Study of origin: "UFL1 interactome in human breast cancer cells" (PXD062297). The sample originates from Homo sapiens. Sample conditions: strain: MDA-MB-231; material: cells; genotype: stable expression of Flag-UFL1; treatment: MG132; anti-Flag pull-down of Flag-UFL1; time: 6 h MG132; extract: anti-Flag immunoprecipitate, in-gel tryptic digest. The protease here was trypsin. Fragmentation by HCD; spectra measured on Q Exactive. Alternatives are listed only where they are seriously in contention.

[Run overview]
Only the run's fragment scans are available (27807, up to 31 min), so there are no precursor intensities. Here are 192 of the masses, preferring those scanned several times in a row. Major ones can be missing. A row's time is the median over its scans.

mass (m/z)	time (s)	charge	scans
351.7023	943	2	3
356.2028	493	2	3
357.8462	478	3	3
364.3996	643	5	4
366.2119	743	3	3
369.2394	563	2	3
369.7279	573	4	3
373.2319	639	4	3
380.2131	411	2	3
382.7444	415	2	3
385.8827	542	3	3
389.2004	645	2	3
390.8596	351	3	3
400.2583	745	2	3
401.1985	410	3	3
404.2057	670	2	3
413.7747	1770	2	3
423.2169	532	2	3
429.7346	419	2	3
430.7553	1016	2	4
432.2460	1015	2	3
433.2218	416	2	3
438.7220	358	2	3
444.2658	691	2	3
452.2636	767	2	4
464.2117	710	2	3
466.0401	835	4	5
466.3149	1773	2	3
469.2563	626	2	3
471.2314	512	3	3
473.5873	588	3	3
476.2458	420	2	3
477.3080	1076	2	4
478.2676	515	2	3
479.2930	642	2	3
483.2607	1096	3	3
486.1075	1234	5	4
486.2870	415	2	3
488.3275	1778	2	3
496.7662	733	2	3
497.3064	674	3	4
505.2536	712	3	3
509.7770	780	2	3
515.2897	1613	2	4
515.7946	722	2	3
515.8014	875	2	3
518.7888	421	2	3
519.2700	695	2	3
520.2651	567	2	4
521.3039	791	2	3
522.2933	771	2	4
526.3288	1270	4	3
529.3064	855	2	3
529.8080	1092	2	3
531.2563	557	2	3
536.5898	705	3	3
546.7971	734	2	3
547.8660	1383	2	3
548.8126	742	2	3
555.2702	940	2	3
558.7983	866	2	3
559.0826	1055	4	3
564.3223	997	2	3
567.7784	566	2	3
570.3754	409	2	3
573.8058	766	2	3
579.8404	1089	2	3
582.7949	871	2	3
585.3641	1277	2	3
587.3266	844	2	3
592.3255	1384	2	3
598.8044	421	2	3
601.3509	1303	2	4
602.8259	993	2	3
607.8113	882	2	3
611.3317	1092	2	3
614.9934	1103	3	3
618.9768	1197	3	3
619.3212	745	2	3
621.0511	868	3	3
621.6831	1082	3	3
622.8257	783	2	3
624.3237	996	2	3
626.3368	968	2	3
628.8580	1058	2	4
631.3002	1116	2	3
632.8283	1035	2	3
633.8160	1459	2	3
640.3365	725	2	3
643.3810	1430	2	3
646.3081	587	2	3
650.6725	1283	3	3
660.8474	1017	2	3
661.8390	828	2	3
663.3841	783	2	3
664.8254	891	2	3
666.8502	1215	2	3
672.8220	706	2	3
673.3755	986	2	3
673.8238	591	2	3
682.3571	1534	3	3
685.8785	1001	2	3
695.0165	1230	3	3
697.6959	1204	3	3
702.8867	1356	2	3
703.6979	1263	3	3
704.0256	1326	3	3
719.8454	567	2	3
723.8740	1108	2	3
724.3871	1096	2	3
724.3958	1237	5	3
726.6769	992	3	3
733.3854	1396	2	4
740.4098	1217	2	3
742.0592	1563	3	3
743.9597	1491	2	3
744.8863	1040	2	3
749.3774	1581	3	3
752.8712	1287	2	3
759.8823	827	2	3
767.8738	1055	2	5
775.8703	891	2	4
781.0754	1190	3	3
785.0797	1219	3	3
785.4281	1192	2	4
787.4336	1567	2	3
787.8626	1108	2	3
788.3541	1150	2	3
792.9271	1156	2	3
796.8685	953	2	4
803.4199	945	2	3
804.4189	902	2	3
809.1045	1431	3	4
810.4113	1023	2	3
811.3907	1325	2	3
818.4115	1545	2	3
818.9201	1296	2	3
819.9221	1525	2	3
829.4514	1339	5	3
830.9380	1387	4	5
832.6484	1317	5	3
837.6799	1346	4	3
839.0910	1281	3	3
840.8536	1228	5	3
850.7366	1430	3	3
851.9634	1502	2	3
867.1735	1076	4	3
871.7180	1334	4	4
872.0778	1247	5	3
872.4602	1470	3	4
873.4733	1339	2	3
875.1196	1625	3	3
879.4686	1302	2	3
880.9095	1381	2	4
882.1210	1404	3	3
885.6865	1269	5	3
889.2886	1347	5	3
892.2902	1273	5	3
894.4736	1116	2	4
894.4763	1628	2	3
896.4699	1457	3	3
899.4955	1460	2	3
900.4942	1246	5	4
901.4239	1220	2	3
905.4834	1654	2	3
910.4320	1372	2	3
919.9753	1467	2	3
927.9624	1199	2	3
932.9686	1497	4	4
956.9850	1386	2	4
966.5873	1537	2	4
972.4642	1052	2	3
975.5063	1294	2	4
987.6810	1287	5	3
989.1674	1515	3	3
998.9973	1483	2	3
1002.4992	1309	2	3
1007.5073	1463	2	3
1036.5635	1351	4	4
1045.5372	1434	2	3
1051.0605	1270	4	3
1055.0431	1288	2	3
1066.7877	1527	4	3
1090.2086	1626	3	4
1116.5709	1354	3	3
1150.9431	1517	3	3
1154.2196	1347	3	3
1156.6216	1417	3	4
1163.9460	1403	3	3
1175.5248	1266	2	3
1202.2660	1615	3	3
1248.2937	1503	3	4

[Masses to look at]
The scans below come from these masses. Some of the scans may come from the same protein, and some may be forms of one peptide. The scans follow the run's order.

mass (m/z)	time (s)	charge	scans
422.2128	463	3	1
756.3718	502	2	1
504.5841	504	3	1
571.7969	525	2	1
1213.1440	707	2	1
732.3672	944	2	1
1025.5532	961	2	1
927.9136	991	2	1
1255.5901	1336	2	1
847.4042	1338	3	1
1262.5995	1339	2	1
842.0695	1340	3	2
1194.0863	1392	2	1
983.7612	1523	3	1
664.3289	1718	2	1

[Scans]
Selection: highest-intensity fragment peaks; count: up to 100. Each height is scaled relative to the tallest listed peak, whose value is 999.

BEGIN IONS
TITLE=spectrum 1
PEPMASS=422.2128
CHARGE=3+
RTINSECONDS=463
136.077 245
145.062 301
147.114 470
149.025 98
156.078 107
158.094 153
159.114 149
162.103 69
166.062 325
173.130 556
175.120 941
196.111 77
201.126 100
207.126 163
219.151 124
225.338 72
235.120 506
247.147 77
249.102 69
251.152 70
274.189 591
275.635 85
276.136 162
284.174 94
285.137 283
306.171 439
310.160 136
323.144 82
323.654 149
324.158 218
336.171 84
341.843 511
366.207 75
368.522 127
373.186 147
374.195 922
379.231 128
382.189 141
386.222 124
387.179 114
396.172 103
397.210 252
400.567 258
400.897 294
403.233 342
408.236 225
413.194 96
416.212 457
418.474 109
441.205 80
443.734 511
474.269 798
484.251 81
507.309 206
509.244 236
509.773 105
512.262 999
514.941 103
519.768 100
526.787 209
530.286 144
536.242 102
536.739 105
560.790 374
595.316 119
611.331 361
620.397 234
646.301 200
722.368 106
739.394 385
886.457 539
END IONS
First choice: GSPHFQHAEVR (99%)
From: Angiomotin-like protein 2 (AMOTL2, Q9Y2J4)
Annotated peaks: 145.062 -> b2, 158.094 -> y1-NH3, 175.120 -> y1, 207.126 -> int. PH-CO, 235.120 -> int. PH, 274.189 -> y2, 276.136 -> int. FQ, 285.137 -> int. HF, 306.171 -> y5++, 341.843 -> y8+++, 374.195 -> y9+++, 382.189 -> int. PHF, 387.179 -> b7-H2O++, 403.233 -> y3, 413.194 -> int. HFQ, 416.212 -> precursor-H2O+++, 443.734 -> y7++, 474.269 -> y4, 512.262 -> y8++, 560.790 -> y9++, 611.331 -> y5, 722.368 -> y6-NH3, 739.394 -> y6, 886.457 -> y7

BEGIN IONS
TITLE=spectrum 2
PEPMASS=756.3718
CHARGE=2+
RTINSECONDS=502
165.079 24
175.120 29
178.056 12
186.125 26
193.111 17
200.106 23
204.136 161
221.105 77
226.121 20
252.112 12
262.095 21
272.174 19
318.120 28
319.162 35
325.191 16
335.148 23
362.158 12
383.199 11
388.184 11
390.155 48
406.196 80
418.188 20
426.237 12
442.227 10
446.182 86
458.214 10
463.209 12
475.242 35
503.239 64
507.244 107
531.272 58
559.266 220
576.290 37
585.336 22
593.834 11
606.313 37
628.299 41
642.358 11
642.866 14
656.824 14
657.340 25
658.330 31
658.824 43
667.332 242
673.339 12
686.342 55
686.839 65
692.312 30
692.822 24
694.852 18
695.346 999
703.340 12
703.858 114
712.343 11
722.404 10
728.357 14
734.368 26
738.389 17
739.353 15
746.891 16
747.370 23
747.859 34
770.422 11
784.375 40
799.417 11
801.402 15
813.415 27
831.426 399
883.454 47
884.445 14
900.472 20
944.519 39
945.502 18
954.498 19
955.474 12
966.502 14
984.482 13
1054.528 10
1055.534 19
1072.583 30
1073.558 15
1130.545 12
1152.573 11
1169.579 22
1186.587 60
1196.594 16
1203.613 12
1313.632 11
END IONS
First choice: none found

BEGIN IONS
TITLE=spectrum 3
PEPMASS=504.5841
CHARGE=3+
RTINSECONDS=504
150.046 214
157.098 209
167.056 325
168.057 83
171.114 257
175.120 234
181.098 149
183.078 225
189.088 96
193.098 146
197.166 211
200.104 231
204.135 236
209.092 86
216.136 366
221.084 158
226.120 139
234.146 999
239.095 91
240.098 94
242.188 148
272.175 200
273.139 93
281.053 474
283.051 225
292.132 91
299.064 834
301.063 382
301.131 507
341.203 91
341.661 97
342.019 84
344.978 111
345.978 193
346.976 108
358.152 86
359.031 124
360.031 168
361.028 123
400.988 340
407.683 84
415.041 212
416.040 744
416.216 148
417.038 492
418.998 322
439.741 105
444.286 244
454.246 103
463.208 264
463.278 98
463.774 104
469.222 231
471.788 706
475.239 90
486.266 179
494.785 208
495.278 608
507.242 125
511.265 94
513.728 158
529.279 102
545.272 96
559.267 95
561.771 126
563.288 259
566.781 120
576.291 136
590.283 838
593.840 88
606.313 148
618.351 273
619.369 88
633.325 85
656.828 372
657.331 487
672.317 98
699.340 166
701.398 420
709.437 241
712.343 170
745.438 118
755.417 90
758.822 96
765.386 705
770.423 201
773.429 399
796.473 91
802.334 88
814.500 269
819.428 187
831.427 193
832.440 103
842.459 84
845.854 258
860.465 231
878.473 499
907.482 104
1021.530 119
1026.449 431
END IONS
First choice: AQYQNHLQEQPR (90%)
From: Myb-binding protein 1A (MYBBP1A, Q9BQG0)
Annotated peaks: 175.120 -> y1, 183.078 -> b2-NH3, 200.104 -> b2, 272.175 -> y2, 454.246 -> y7++, 511.265 -> y8++, 529.279 -> y4, 566.781 -> y9-NH3++, 656.828 -> y10++, 657.331 -> y5, 712.343 -> y11-NH3++, 770.423 -> y6, 907.482 -> y7, 1021.530 -> y8

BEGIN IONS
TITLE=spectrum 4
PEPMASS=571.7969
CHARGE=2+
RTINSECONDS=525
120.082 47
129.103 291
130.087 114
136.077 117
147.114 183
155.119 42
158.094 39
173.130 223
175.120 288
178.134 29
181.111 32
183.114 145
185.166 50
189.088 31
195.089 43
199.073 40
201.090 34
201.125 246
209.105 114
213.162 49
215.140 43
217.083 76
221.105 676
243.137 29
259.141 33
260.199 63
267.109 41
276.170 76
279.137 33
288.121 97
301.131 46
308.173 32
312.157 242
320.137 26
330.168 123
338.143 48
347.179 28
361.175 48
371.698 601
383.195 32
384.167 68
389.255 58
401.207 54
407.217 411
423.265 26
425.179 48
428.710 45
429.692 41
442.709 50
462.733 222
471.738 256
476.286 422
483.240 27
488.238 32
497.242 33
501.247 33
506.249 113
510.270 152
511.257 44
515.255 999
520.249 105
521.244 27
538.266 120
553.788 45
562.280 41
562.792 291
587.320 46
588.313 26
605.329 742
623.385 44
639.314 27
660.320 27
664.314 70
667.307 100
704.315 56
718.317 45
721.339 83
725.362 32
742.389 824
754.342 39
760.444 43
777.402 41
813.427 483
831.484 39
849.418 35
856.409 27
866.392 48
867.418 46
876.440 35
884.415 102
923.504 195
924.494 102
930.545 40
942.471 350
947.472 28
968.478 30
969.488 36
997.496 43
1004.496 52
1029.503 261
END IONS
First choice: LSEAHESLTR (99%)
From: Angiomotin-like protein 2 (AMOTL2, Q9Y2J4)
Annotated peaks: 158.094 -> y1-NH3, 173.130 -> a2, 175.120 -> y1, 181.111 -> int. AH-CO, 183.114 -> b2-H2O, 189.088 -> int. SE-CO, 199.073 -> int. SE-H2O, 201.090 -> int. EA, 201.125 -> b2, 209.105 -> int. AH, 215.140 -> int. LT, 217.083 -> int. SE, 259.141 -> y2-NH3, 267.109 -> int. HE, 276.170 -> y2, 288.121 -> int. SEA, 312.157 -> b3-H2O, 330.168 -> b3, 371.698 -> y6++, 383.195 -> b4-H2O, 389.255 -> y3, 401.207 -> b4, 407.217 -> y7++, 425.179 -> int. SEAH, 462.733 -> y8-H2O++, 471.738 -> y8++, 476.286 -> y4, 506.249 -> y9-H2O++, 510.270 -> a5, 515.255 -> y9++, 538.266 -> b5, 562.792 -> precursor-H2O++, 587.320 -> y5-H2O, 605.329 -> y5, 639.314 -> a6, 667.307 -> b6, 725.362 -> y6-NH3, 742.389 -> y6, 754.342 -> b7, 813.427 -> y7, 849.418 -> b8-H2O, 942.471 -> y8, 968.478 -> b9, 969.488 -> b9 M+1, 1029.503 -> y9

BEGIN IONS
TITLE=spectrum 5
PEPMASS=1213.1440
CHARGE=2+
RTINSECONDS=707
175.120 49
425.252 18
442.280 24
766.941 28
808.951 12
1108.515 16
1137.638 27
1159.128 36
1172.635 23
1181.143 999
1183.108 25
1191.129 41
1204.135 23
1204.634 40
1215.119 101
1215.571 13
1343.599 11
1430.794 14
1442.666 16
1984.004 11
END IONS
First choice: no peptide assigned

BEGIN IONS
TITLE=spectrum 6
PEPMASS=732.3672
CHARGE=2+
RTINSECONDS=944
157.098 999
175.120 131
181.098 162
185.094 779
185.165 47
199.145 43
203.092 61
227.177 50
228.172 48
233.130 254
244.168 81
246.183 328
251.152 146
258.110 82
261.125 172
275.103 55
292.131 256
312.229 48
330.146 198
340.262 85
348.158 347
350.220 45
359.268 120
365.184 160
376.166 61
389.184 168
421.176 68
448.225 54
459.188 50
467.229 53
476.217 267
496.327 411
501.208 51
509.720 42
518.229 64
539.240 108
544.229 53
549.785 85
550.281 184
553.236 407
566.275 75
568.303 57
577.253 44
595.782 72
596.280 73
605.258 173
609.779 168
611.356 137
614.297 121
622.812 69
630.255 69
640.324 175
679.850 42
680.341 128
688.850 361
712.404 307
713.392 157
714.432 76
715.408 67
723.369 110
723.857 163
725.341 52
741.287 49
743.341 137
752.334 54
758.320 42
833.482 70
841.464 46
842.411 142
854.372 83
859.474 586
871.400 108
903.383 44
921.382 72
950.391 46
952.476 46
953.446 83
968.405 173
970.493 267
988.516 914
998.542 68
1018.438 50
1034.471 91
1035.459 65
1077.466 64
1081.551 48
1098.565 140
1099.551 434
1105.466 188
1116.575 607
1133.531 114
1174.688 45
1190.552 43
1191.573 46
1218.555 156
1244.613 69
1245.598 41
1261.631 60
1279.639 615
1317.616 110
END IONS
First choice: SPYQEFTDHLVK (99%)
From: Small ribosomal subunit protein uS5 (RPS2, P15880)
Annotated peaks: 157.098 -> a2, 185.094 -> b2, 228.172 -> y2-H2O, 233.130 -> int. PY-CO, 246.183 -> y2, 251.152 -> int. HL, 258.110 -> int. QE, 261.125 -> int. PY, 292.131 -> int. YQ, 330.146 -> b3-H2O, 348.158 -> b3, 350.220 -> int. HLV, 359.268 -> y3, 389.184 -> int. PYQ, 421.176 -> int. YQE, 448.225 -> a4, 459.188 -> b4-NH3, 467.229 -> int. TDHL, 476.217 -> b4, 496.327 -> y4, 518.229 -> int. PYQE, 544.229 -> b9-H2O++, 549.785 -> y9-H2O++, 550.281 -> y9-NH3++, 553.236 -> b9++, 605.258 -> b5, 609.779 -> b10++, 611.356 -> y5, 640.324 -> y10++, 679.850 -> y11-H2O++, 680.341 -> y11-NH3++, 688.850 -> y11++, 712.404 -> y6, 723.857 -> precursor-NH3++, 752.334 -> b6, 841.464 -> y7-H2O, 859.474 -> y7, 950.391 -> b8-H2O, 968.405 -> b8, 988.516 -> y8, 1077.466 -> a9, 1098.565 -> y9-H2O, 1099.551 -> y9-NH3, 1105.466 -> b9, 1116.575 -> y9, 1190.552 -> a10, 1218.555 -> b10, 1261.631 -> y10-H2O, 1279.639 -> y10, 1317.616 -> b11

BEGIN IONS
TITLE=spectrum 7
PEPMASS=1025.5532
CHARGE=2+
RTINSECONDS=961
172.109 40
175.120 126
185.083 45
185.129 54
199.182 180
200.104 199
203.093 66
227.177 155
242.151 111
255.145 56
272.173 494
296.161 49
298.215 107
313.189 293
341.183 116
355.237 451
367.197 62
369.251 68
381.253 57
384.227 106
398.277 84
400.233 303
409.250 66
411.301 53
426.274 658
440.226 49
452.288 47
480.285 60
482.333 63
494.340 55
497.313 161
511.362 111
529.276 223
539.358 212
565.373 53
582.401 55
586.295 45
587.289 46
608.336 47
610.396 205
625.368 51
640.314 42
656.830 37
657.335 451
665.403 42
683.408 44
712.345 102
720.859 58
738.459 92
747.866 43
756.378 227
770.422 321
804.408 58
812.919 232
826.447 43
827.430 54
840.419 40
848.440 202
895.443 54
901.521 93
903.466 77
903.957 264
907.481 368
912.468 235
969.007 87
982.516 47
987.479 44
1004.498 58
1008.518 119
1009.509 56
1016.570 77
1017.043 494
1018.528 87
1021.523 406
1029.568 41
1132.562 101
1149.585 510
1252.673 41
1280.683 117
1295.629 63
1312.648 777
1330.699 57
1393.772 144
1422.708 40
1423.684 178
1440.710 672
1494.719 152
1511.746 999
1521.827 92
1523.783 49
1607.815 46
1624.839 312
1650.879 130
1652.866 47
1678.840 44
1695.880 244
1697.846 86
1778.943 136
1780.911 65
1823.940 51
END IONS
Against scan 3, this peptide measures about 538.36 Da heavier. The peaks in common include scan 3's y1, y2, y4, y5, y6, y7, y8 and y10++. Moved by the same mass: scan 3's b2 to 738.459 (b7 here).
First choice: LLQALAQYQNHLQEQPR (99%)
From: Myb-binding protein 1A (MYBBP1A, Q9BQG0)
Annotated peaks: 172.109 -> int. QA-CO, 175.120 -> y1, 185.129 -> int. AL, 199.182 -> a2, 200.104 -> int. QA, 227.177 -> b2, 242.151 -> int. LQ, 255.145 -> y2-NH3, 272.173 -> y2, 313.189 -> int. LQA, 355.237 -> b3, 384.227 -> int. QALA, 398.277 -> a4, 400.233 -> y3, 409.250 -> b4-NH3, 426.274 -> b4, 511.362 -> a5, 529.276 -> y4, 539.358 -> b5, 582.401 -> a6, 610.396 -> b6, 640.314 -> y5-NH3, 656.830 -> y10++, 657.335 -> y5, 712.345 -> y11-NH3++, 720.859 -> y11++, 738.459 -> b7, 747.866 -> y12-NH3++, 756.378 -> y12++, 770.422 -> y6, 804.408 -> y13-NH3++, 812.919 -> y13++, 848.440 -> y14++, 901.521 -> b8, 903.466 -> y15-H2O++, 903.957 -> y15-NH3++, 907.481 -> y7, 912.468 -> y15++, 969.007 -> y16++, 1004.498 -> y8-NH3, 1017.043 -> precursor-NH3++, 1021.523 -> y8, 1132.562 -> y9-NH3, 1149.585 -> y9, 1280.683 -> b11, 1295.629 -> y10-NH3, 1312.648 -> y10, 1393.772 -> b12, 1422.708 -> y11-H2O, 1423.684 -> y11-NH3, 1440.710 -> y11, 1494.719 -> y12-NH3, 1511.746 -> y12, 1521.827 -> b13, 1607.815 -> y13-NH3, 1624.839 -> y13, 1650.879 -> b14, 1678.840 -> y14-NH3, 1695.880 -> y14, 1778.943 -> b15, 1823.940 -> y15

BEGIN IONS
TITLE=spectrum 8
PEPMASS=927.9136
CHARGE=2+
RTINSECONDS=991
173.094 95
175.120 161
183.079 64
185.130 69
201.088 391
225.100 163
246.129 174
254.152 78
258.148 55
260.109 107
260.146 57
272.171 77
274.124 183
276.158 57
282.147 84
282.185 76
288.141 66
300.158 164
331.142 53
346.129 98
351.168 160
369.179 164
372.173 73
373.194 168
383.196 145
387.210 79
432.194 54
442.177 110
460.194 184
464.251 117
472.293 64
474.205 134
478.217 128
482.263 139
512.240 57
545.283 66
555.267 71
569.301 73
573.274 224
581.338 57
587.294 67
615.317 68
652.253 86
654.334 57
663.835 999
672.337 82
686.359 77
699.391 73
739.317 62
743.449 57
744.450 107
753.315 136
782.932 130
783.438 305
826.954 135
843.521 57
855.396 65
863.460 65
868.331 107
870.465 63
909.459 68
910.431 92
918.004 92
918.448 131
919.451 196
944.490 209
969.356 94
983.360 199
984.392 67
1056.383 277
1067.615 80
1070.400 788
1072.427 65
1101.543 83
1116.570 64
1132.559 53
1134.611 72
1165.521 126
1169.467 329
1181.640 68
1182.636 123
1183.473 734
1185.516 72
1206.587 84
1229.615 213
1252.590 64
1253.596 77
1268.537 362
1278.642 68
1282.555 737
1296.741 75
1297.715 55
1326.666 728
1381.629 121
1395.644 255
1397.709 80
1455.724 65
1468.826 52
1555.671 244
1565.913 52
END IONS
First choice: EAVC(cam)IVLSDDTC(pam)SDEK (90%)
From: Transitional endoplasmic reticulum ATPase (VCP, P55072)
Annotated peaks: 173.094 -> a2, 183.079 -> b2-H2O, 201.088 -> b2, 258.148 -> y2-H2O, 276.158 -> y2, 282.147 -> b3-H2O, 300.158 -> b3, 373.194 -> int. VC(cam)I, 432.194 -> a4, 442.177 -> b4-H2O, 460.194 -> b4, 478.217 -> y4, 545.283 -> a5, 555.267 -> b5-H2O, 573.274 -> b5, 652.253 -> y5, 654.334 -> b6-H2O, 672.337 -> b6, 753.315 -> y6, 868.331 -> y7, 983.360 -> y8, 1070.400 -> y9, 1183.473 -> y10, 1282.555 -> y11, 1395.644 -> y12, 1555.671 -> y13

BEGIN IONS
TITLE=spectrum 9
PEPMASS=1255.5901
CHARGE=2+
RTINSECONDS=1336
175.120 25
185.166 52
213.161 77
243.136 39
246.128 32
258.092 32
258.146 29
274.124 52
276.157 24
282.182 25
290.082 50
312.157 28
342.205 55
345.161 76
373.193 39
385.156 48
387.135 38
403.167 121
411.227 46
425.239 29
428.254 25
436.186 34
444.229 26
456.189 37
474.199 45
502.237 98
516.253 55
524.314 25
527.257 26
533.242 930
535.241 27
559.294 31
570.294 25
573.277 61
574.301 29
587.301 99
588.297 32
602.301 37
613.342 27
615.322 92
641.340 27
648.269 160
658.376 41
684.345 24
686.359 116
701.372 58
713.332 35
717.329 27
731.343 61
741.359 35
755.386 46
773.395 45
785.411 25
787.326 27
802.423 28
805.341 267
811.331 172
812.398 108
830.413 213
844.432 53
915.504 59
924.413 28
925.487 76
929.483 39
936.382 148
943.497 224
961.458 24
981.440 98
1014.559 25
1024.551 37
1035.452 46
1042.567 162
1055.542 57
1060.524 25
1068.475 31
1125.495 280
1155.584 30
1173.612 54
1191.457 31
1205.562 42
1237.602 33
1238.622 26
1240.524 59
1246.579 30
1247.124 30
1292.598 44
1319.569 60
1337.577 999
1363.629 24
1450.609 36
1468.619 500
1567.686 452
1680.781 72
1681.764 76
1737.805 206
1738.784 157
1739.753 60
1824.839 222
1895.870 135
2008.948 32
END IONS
First choice: VLEC(cam)LASGIVMPDGSGIYDPC(cam)EK (99%)
From: Interleukin enhancer-binding factor 3 (ILF3, Q12906)
Annotated peaks: 185.166 -> a2, 213.161 -> b2, 243.136 -> int. LE, 246.128 -> int. C(cam)L-CO, 258.092 -> int. PC(cam), 258.146 -> y2-H2O, 274.124 -> int. C(cam)L, 276.157 -> y2, 290.082 -> int. EC(cam), 342.205 -> b3, 345.161 -> int. C(cam)LA, 385.156 -> int. LEC(cam)-H2O, 387.135 -> int. PC(cam)E, 403.167 -> int. LEC(cam), 436.186 -> y3, 502.237 -> b4, 516.253 -> int. LEC(cam)L, 533.242 -> y4, 615.322 -> b5, 648.269 -> y5, 686.359 -> b6, 755.386 -> b7-H2O, 773.395 -> b7, 802.423 -> a8, 811.331 -> y6, 812.398 -> b8-H2O, 830.413 -> b8, 915.504 -> a9, 924.413 -> y7, 925.487 -> b9-H2O, 943.497 -> b9, 981.440 -> y8, 1024.551 -> b10-H2O, 1042.567 -> b10, 1068.475 -> y9, 1125.495 -> y10, 1173.612 -> b11, 1240.524 -> y11, 1246.579 -> precursor-H2O++, 1319.569 -> y12-H2O, 1337.577 -> y12, 1450.609 -> y13-H2O, 1468.619 -> y13, 1567.686 -> y14, 1680.781 -> y15, 1737.805 -> y16, 1824.839 -> y17, 1895.870 -> y18, 2008.948 -> y19

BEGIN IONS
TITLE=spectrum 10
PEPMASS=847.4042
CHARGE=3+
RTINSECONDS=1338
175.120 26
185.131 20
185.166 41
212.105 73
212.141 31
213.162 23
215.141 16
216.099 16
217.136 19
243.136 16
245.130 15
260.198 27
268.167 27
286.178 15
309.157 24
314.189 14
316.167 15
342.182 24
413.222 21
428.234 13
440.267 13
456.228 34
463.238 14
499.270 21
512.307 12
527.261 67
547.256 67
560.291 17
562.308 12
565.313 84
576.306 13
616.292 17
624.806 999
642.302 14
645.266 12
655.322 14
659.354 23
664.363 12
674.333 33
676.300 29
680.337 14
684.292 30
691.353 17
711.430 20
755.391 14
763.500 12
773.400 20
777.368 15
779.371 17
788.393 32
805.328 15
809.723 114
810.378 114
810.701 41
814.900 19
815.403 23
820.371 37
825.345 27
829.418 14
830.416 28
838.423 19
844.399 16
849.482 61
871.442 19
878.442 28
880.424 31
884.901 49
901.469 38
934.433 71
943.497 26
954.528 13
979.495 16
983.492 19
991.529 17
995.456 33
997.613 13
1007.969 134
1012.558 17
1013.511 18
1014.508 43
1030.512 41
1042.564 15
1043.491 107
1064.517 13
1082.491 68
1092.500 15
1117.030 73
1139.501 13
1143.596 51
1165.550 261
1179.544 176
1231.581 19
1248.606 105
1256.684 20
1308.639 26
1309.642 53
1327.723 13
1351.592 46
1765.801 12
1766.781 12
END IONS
First choice: VLEC(cam)LASGIVM(ox)PDGSGIYDPC(cam)E(me)K (35%)
From: Interleukin enhancer-binding factor 3 (ILF3, Q12906), if the peptide is right
Annotated peaks: 185.166 -> a2, 213.162 -> b2, 547.256 -> y4, 645.266 -> y5-NH3, 676.300 -> y12++, 755.391 -> b7-H2O, 773.400 -> b7, 825.345 -> y6, 830.416 -> b8, 943.497 -> b9, 995.456 -> y8, 1042.564 -> b10, 1082.491 -> y9, 1139.501 -> y10, 1351.592 -> y12

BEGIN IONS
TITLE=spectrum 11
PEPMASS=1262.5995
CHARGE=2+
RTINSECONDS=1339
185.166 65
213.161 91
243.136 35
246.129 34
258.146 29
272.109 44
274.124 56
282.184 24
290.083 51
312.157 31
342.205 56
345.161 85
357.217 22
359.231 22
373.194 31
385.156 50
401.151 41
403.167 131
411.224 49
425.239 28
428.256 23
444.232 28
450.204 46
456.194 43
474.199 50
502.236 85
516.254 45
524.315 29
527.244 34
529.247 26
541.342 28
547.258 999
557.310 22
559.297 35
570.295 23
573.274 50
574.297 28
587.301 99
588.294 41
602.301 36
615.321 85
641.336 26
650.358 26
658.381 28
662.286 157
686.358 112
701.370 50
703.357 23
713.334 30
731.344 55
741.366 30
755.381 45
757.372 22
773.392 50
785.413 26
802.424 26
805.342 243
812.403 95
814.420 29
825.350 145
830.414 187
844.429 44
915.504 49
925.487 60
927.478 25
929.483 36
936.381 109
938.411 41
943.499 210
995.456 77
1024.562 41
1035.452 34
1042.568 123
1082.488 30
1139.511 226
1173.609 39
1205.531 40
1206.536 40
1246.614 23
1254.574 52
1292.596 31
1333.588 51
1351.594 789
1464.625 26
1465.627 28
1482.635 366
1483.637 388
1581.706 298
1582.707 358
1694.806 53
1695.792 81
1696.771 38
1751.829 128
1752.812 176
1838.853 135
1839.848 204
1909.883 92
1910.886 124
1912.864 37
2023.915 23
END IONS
Relative to scan 9, the neutral mass is about 14.02 Da heavier. Recurring here: that scan's b4, b5, b6, b7, b8, b9, b10 and b11. Shifted by that mass: scan 9's y3 to 450.204, y4 to 547.258, y5 to 662.286, y6 to 825.350, y8 to 995.456.
First choice: VLEC(cam)LASGIVMPDGSGIYDPC(pam)EK (75%)
From: Interleukin enhancer-binding factor 3 (ILF3, Q12906), if the peptide is right
Annotated peaks: 185.166 -> a2, 213.161 -> b2, 243.136 -> int. LE, 246.129 -> int. C(cam)L-CO, 258.146 -> y2-H2O, 272.109 -> int. PC(pam), 274.124 -> int. C(cam)L, 290.083 -> int. EC(cam), 342.205 -> b3, 345.161 -> int. C(cam)LA, 357.217 -> int. SGIV, 385.156 -> int. LEC(cam)-H2O, 401.151 -> int. PC(pam)E, 403.167 -> int. LEC(cam), 450.204 -> y3, 502.236 -> b4, 516.254 -> int. LEC(cam)L, 529.247 -> y4-H2O, 547.258 -> y4, 615.321 -> b5, 662.286 -> y5, 686.358 -> b6, 755.381 -> b7-H2O, 773.392 -> b7, 802.424 -> a8, 812.403 -> b8-H2O, 825.350 -> y6, 830.414 -> b8, 915.504 -> a9, 925.487 -> b9-H2O, 943.499 -> b9, 995.456 -> y8, 1024.562 -> b10-H2O, 1042.568 -> b10, 1082.488 -> y9, 1139.511 -> y10, 1173.609 -> b11, 1333.588 -> y12-H2O, 1351.594 -> y12, 1464.625 -> y13-H2O, 1465.627 -> y13-H2O M+1, 1482.635 -> y13, 1483.637 -> y13 M+1, 1581.706 -> y14, 1582.707 -> y14 M+1, 1838.853 -> y17, 1839.848 -> y17 M+1, 1909.883 -> y18, 1910.886 -> y18 M+1

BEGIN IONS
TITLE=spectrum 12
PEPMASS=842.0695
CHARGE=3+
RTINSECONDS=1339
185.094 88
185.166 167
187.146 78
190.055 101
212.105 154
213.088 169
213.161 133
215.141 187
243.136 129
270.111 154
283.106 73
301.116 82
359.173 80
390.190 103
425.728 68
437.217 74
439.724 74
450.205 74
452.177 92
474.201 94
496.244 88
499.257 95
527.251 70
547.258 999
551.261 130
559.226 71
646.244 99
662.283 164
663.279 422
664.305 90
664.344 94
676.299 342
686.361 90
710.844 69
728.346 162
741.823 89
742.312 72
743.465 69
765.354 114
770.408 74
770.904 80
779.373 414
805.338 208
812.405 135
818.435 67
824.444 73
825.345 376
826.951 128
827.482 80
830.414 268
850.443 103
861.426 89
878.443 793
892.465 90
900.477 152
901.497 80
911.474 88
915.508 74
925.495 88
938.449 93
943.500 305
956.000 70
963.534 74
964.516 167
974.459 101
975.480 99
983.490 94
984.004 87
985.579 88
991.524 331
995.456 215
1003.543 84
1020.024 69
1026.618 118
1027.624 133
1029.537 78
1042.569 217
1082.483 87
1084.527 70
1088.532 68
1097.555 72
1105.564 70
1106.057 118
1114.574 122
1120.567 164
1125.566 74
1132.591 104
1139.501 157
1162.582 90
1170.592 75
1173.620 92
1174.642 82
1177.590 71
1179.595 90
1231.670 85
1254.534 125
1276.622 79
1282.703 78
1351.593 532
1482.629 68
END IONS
Against scan 9, this peptide measures about 14.02 Da heavier. The peaks in common include that scan's b2, b6, b8, b9, b10 and b11. Moved by the same mass: that scan's y3 to 450.205, y4 to 547.258, y5 to 662.283, y6 to 825.345, y7 to 938.449.
First choice: VLEC(cam)LASGIVMPDGSGIYDPC(cam)E(me)K (80%); alternatively VLEC(cam)LASGIVMPDGSGIYDPC(cam)EK(me) (5%)
The fragments leave the site open.
From: Interleukin enhancer-binding factor 3 (ILF3, Q12906)
Annotated peaks under the best match: 185.166 -> a2, 213.161 -> b2, 270.111 -> int. PDG, 450.205 -> y3, 527.251 -> int. PDGSGI, 547.258 -> y4, 662.283 -> y5, 676.299 -> y12++, 686.361 -> b6, 741.823 -> y13++, 812.405 -> b8-H2O, 825.345 -> y6, 830.414 -> b8, 915.508 -> a9, 925.495 -> b9-H2O, 938.449 -> y7, 943.500 -> b9, 995.456 -> y8, 1042.569 -> b10, 1082.483 -> y9, 1139.501 -> y10, 1173.620 -> b11, 1254.534 -> y11, 1351.593 -> y12, 1482.629 -> y13

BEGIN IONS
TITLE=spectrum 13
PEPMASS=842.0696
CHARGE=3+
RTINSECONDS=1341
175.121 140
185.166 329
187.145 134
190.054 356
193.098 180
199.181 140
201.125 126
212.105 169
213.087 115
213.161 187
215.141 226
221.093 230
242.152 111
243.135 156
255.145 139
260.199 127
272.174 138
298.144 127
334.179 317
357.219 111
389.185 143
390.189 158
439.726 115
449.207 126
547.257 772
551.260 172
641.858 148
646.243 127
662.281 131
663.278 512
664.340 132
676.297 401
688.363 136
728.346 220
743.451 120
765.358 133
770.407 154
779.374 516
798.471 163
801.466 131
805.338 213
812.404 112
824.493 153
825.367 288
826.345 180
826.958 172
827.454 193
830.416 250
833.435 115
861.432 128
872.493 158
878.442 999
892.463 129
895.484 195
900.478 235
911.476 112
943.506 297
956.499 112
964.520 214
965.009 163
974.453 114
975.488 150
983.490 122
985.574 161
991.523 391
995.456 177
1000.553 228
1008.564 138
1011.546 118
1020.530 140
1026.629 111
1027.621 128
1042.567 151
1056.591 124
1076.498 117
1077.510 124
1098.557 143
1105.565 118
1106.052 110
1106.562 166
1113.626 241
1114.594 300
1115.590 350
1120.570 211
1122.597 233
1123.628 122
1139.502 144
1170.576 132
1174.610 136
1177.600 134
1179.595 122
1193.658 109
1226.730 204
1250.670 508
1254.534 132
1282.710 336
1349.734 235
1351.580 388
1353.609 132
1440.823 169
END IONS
First choice: VLEC(cam)LASGIVMPDGSGIYDPC(cam)E(me)K (35%)
From: Interleukin enhancer-binding factor 3 (ILF3, Q12906), if the peptide is right
Annotated peaks: 185.166 -> a2, 213.161 -> b2, 547.257 -> y4, 662.281 -> y5, 676.297 -> y12++, 812.404 -> b8-H2O, 830.416 -> b8, 943.506 -> b9, 995.456 -> y8, 1042.567 -> b10, 1139.502 -> y10, 1254.534 -> y11, 1351.580 -> y12

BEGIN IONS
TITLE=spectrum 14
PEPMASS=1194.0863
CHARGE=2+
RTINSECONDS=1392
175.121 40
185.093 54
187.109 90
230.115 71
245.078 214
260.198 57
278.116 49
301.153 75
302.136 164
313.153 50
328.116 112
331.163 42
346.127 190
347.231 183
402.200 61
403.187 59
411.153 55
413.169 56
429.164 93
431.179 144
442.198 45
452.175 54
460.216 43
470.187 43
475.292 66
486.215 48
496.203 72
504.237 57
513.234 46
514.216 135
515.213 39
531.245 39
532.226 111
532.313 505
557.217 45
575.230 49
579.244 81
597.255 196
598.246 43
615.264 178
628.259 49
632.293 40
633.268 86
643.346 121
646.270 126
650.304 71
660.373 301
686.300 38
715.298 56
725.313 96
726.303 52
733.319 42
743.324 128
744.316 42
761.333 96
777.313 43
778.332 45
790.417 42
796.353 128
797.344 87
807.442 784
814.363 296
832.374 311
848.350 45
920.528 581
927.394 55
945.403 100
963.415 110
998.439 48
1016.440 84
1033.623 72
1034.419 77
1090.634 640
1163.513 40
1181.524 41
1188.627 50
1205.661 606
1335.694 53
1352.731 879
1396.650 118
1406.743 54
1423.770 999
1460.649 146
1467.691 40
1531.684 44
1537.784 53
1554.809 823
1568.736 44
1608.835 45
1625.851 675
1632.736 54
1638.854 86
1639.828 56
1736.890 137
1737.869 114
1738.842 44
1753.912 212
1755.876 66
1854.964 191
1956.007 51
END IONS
First choice: unidentified

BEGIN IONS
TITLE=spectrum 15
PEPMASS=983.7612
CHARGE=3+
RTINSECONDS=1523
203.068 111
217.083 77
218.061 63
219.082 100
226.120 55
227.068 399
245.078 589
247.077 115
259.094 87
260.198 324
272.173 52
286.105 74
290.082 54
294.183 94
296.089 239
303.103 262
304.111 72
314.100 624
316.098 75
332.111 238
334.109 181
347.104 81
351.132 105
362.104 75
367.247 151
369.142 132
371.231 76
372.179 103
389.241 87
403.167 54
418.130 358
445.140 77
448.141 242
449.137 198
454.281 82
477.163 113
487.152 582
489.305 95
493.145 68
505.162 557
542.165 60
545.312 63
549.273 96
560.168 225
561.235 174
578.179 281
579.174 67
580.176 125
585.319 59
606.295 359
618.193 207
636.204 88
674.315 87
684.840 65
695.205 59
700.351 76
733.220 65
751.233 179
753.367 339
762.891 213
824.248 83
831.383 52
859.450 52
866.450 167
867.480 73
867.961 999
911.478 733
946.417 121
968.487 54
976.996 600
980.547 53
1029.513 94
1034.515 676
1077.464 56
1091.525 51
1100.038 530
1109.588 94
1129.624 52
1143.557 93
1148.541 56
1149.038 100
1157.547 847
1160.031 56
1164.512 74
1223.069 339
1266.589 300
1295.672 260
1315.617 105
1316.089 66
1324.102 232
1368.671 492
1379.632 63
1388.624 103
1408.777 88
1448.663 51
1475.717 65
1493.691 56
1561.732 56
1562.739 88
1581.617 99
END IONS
First choice: (ac)-MEDSMDMDMSPLRPQNYLFGC(cam)ELK (99%)
From: Nucleophosmin (NPM1, P06748)
Annotated peaks: 203.068 -> int. DS, 217.083 -> int. ED-CO, 218.061 -> int. GC(cam), 219.082 -> int. SM, 226.120 -> int. PQ, 227.068 -> int. ED-H2O, 245.078 -> int. ED, 247.077 -> int. MD, 260.198 -> y2, 290.082 -> int. C(cam)E, 303.103 -> b2, 314.100 -> int. EDS-H2O, 316.098 -> int. DSM-H2O, 332.111 -> int. EDS, 334.109 -> int. DSM, 347.104 -> int. GC(cam)E, 362.104 -> int. DMD, 367.247 -> int. PLR, 371.231 -> y3-H2O, 389.241 -> y3, 403.167 -> int. C(cam)EL, 418.130 -> b3, 449.137 -> int. DSMD, 454.281 -> int. SPLR, 487.152 -> b4-H2O, 493.145 -> int. MDMD, 505.162 -> b4, 549.273 -> y4, 606.295 -> y5, 618.193 -> b5-H2O, 636.204 -> b5, 684.840 -> y11++, 733.220 -> b6-H2O, 751.233 -> b6, 753.367 -> y6, 762.891 -> y12++, 859.450 -> y14-NH3++, 866.450 -> y7, 867.961 -> y14++, 911.478 -> y15++, 968.487 -> y16-NH3++, 976.996 -> y16++, 1029.513 -> y8, 1034.515 -> y17++, 1091.525 -> y18-NH3++, 1100.038 -> y18++, 1143.557 -> y9, 1148.541 -> y19-H2O++, 1149.038 -> y19-NH3++, 1157.547 -> y19++, 1223.069 -> y20++, 1266.589 -> y21++, 1324.102 -> y22++, 1368.671 -> y11, 1388.624 -> y23++, 1581.617 -> b13

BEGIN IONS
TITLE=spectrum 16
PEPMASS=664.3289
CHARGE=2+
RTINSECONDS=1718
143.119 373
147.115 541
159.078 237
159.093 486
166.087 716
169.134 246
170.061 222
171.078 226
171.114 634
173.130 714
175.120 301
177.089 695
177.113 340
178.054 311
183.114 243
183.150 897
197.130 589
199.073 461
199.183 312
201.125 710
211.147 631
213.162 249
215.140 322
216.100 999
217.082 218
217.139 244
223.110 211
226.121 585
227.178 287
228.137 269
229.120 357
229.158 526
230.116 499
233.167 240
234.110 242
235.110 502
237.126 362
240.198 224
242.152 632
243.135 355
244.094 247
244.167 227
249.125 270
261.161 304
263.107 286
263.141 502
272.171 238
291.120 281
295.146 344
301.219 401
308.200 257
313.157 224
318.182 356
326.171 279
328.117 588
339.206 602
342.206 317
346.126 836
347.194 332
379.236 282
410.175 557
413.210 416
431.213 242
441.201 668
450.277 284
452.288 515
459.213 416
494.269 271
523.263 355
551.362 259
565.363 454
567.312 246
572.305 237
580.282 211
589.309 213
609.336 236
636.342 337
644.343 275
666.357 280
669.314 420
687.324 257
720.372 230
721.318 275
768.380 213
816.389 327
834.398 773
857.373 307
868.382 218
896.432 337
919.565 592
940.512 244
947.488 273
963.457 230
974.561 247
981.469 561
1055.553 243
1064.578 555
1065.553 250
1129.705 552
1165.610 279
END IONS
First choice: ESEIIDFFLGAS (99%)
From: Small ribosomal subunit protein uS5 (RPS2, P15880)
Annotated peaks: 159.078 -> y2-H2O, 177.089 -> y2, 199.073 -> b2-H2O, 216.100 -> y3-H2O, 217.082 -> b2, 234.110 -> y3, 242.152 -> int. LGA, 318.182 -> int. FLG, 328.117 -> b3-H2O, 342.206 -> int. IID, 346.126 -> b3, 347.194 -> y4, 410.175 -> int. DFF, 441.201 -> b4-H2O, 459.213 -> b4, 494.269 -> y5, 523.263 -> int. IDFF, 572.305 -> b5, 669.314 -> b6-H2O, 687.324 -> b6, 816.389 -> b7-H2O, 834.398 -> b7, 963.457 -> b8-H2O, 981.469 -> b8

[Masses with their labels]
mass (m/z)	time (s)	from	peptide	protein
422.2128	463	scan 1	GSPHFQHAEVR	AMOTL2
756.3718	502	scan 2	unknown	-
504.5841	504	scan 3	AQYQNHLQEQPR	MYBBP1A
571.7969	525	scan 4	LSEAHESLTR	AMOTL2
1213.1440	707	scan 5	unknown	-
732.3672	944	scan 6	SPYQEFTDHLVK	RPS2
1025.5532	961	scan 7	LLQALAQYQNHLQEQPR	MYBBP1A
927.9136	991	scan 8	EAVC(cam)IVLSDDTC(pam)SDEK	VCP
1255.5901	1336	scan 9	VLEC(cam)LASGIVMPDGSGIYDPC(cam)EK	ILF3
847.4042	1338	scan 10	VLEC(cam)LASGIVM(ox)PDGSGIYDPC(cam)E(me)K (only a guess)	ILF3, if the peptide is right
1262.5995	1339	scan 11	VLEC(cam)LASGIVMPDGSGIYDPC(pam)EK (uncertain)	ILF3, if the peptide is right
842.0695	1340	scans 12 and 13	VLEC(cam)LASGIVMPDGSGIYDPC(cam)E(me)K (site uncertain)	ILF3
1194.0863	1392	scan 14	unknown	-
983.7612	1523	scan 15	(ac)-MEDSMDMDMSPLRPQNYLFGC(cam)ELK	NPM1
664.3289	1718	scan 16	ESEIIDFFLGAS	RPS2

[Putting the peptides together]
- Scans 1 and 4: 2 peptides of Angiomotin-like protein 2 (AMOTL2, Q9Y2J4). These scans cover residues 235-245 and 355-364 of its 779 residues.
- Scans 3 and 7: 2 peptides of Myb-binding protein 1A (MYBBP1A, Q9BQG0). These scans cover residues 162-178 of its 1328 residues.
- Scans 6 and 16: 2 peptides of Small ribosomal subunit protein uS5 (RPS2, P15880). These scans cover residues 90-101 and 264-275 of its 293 residues.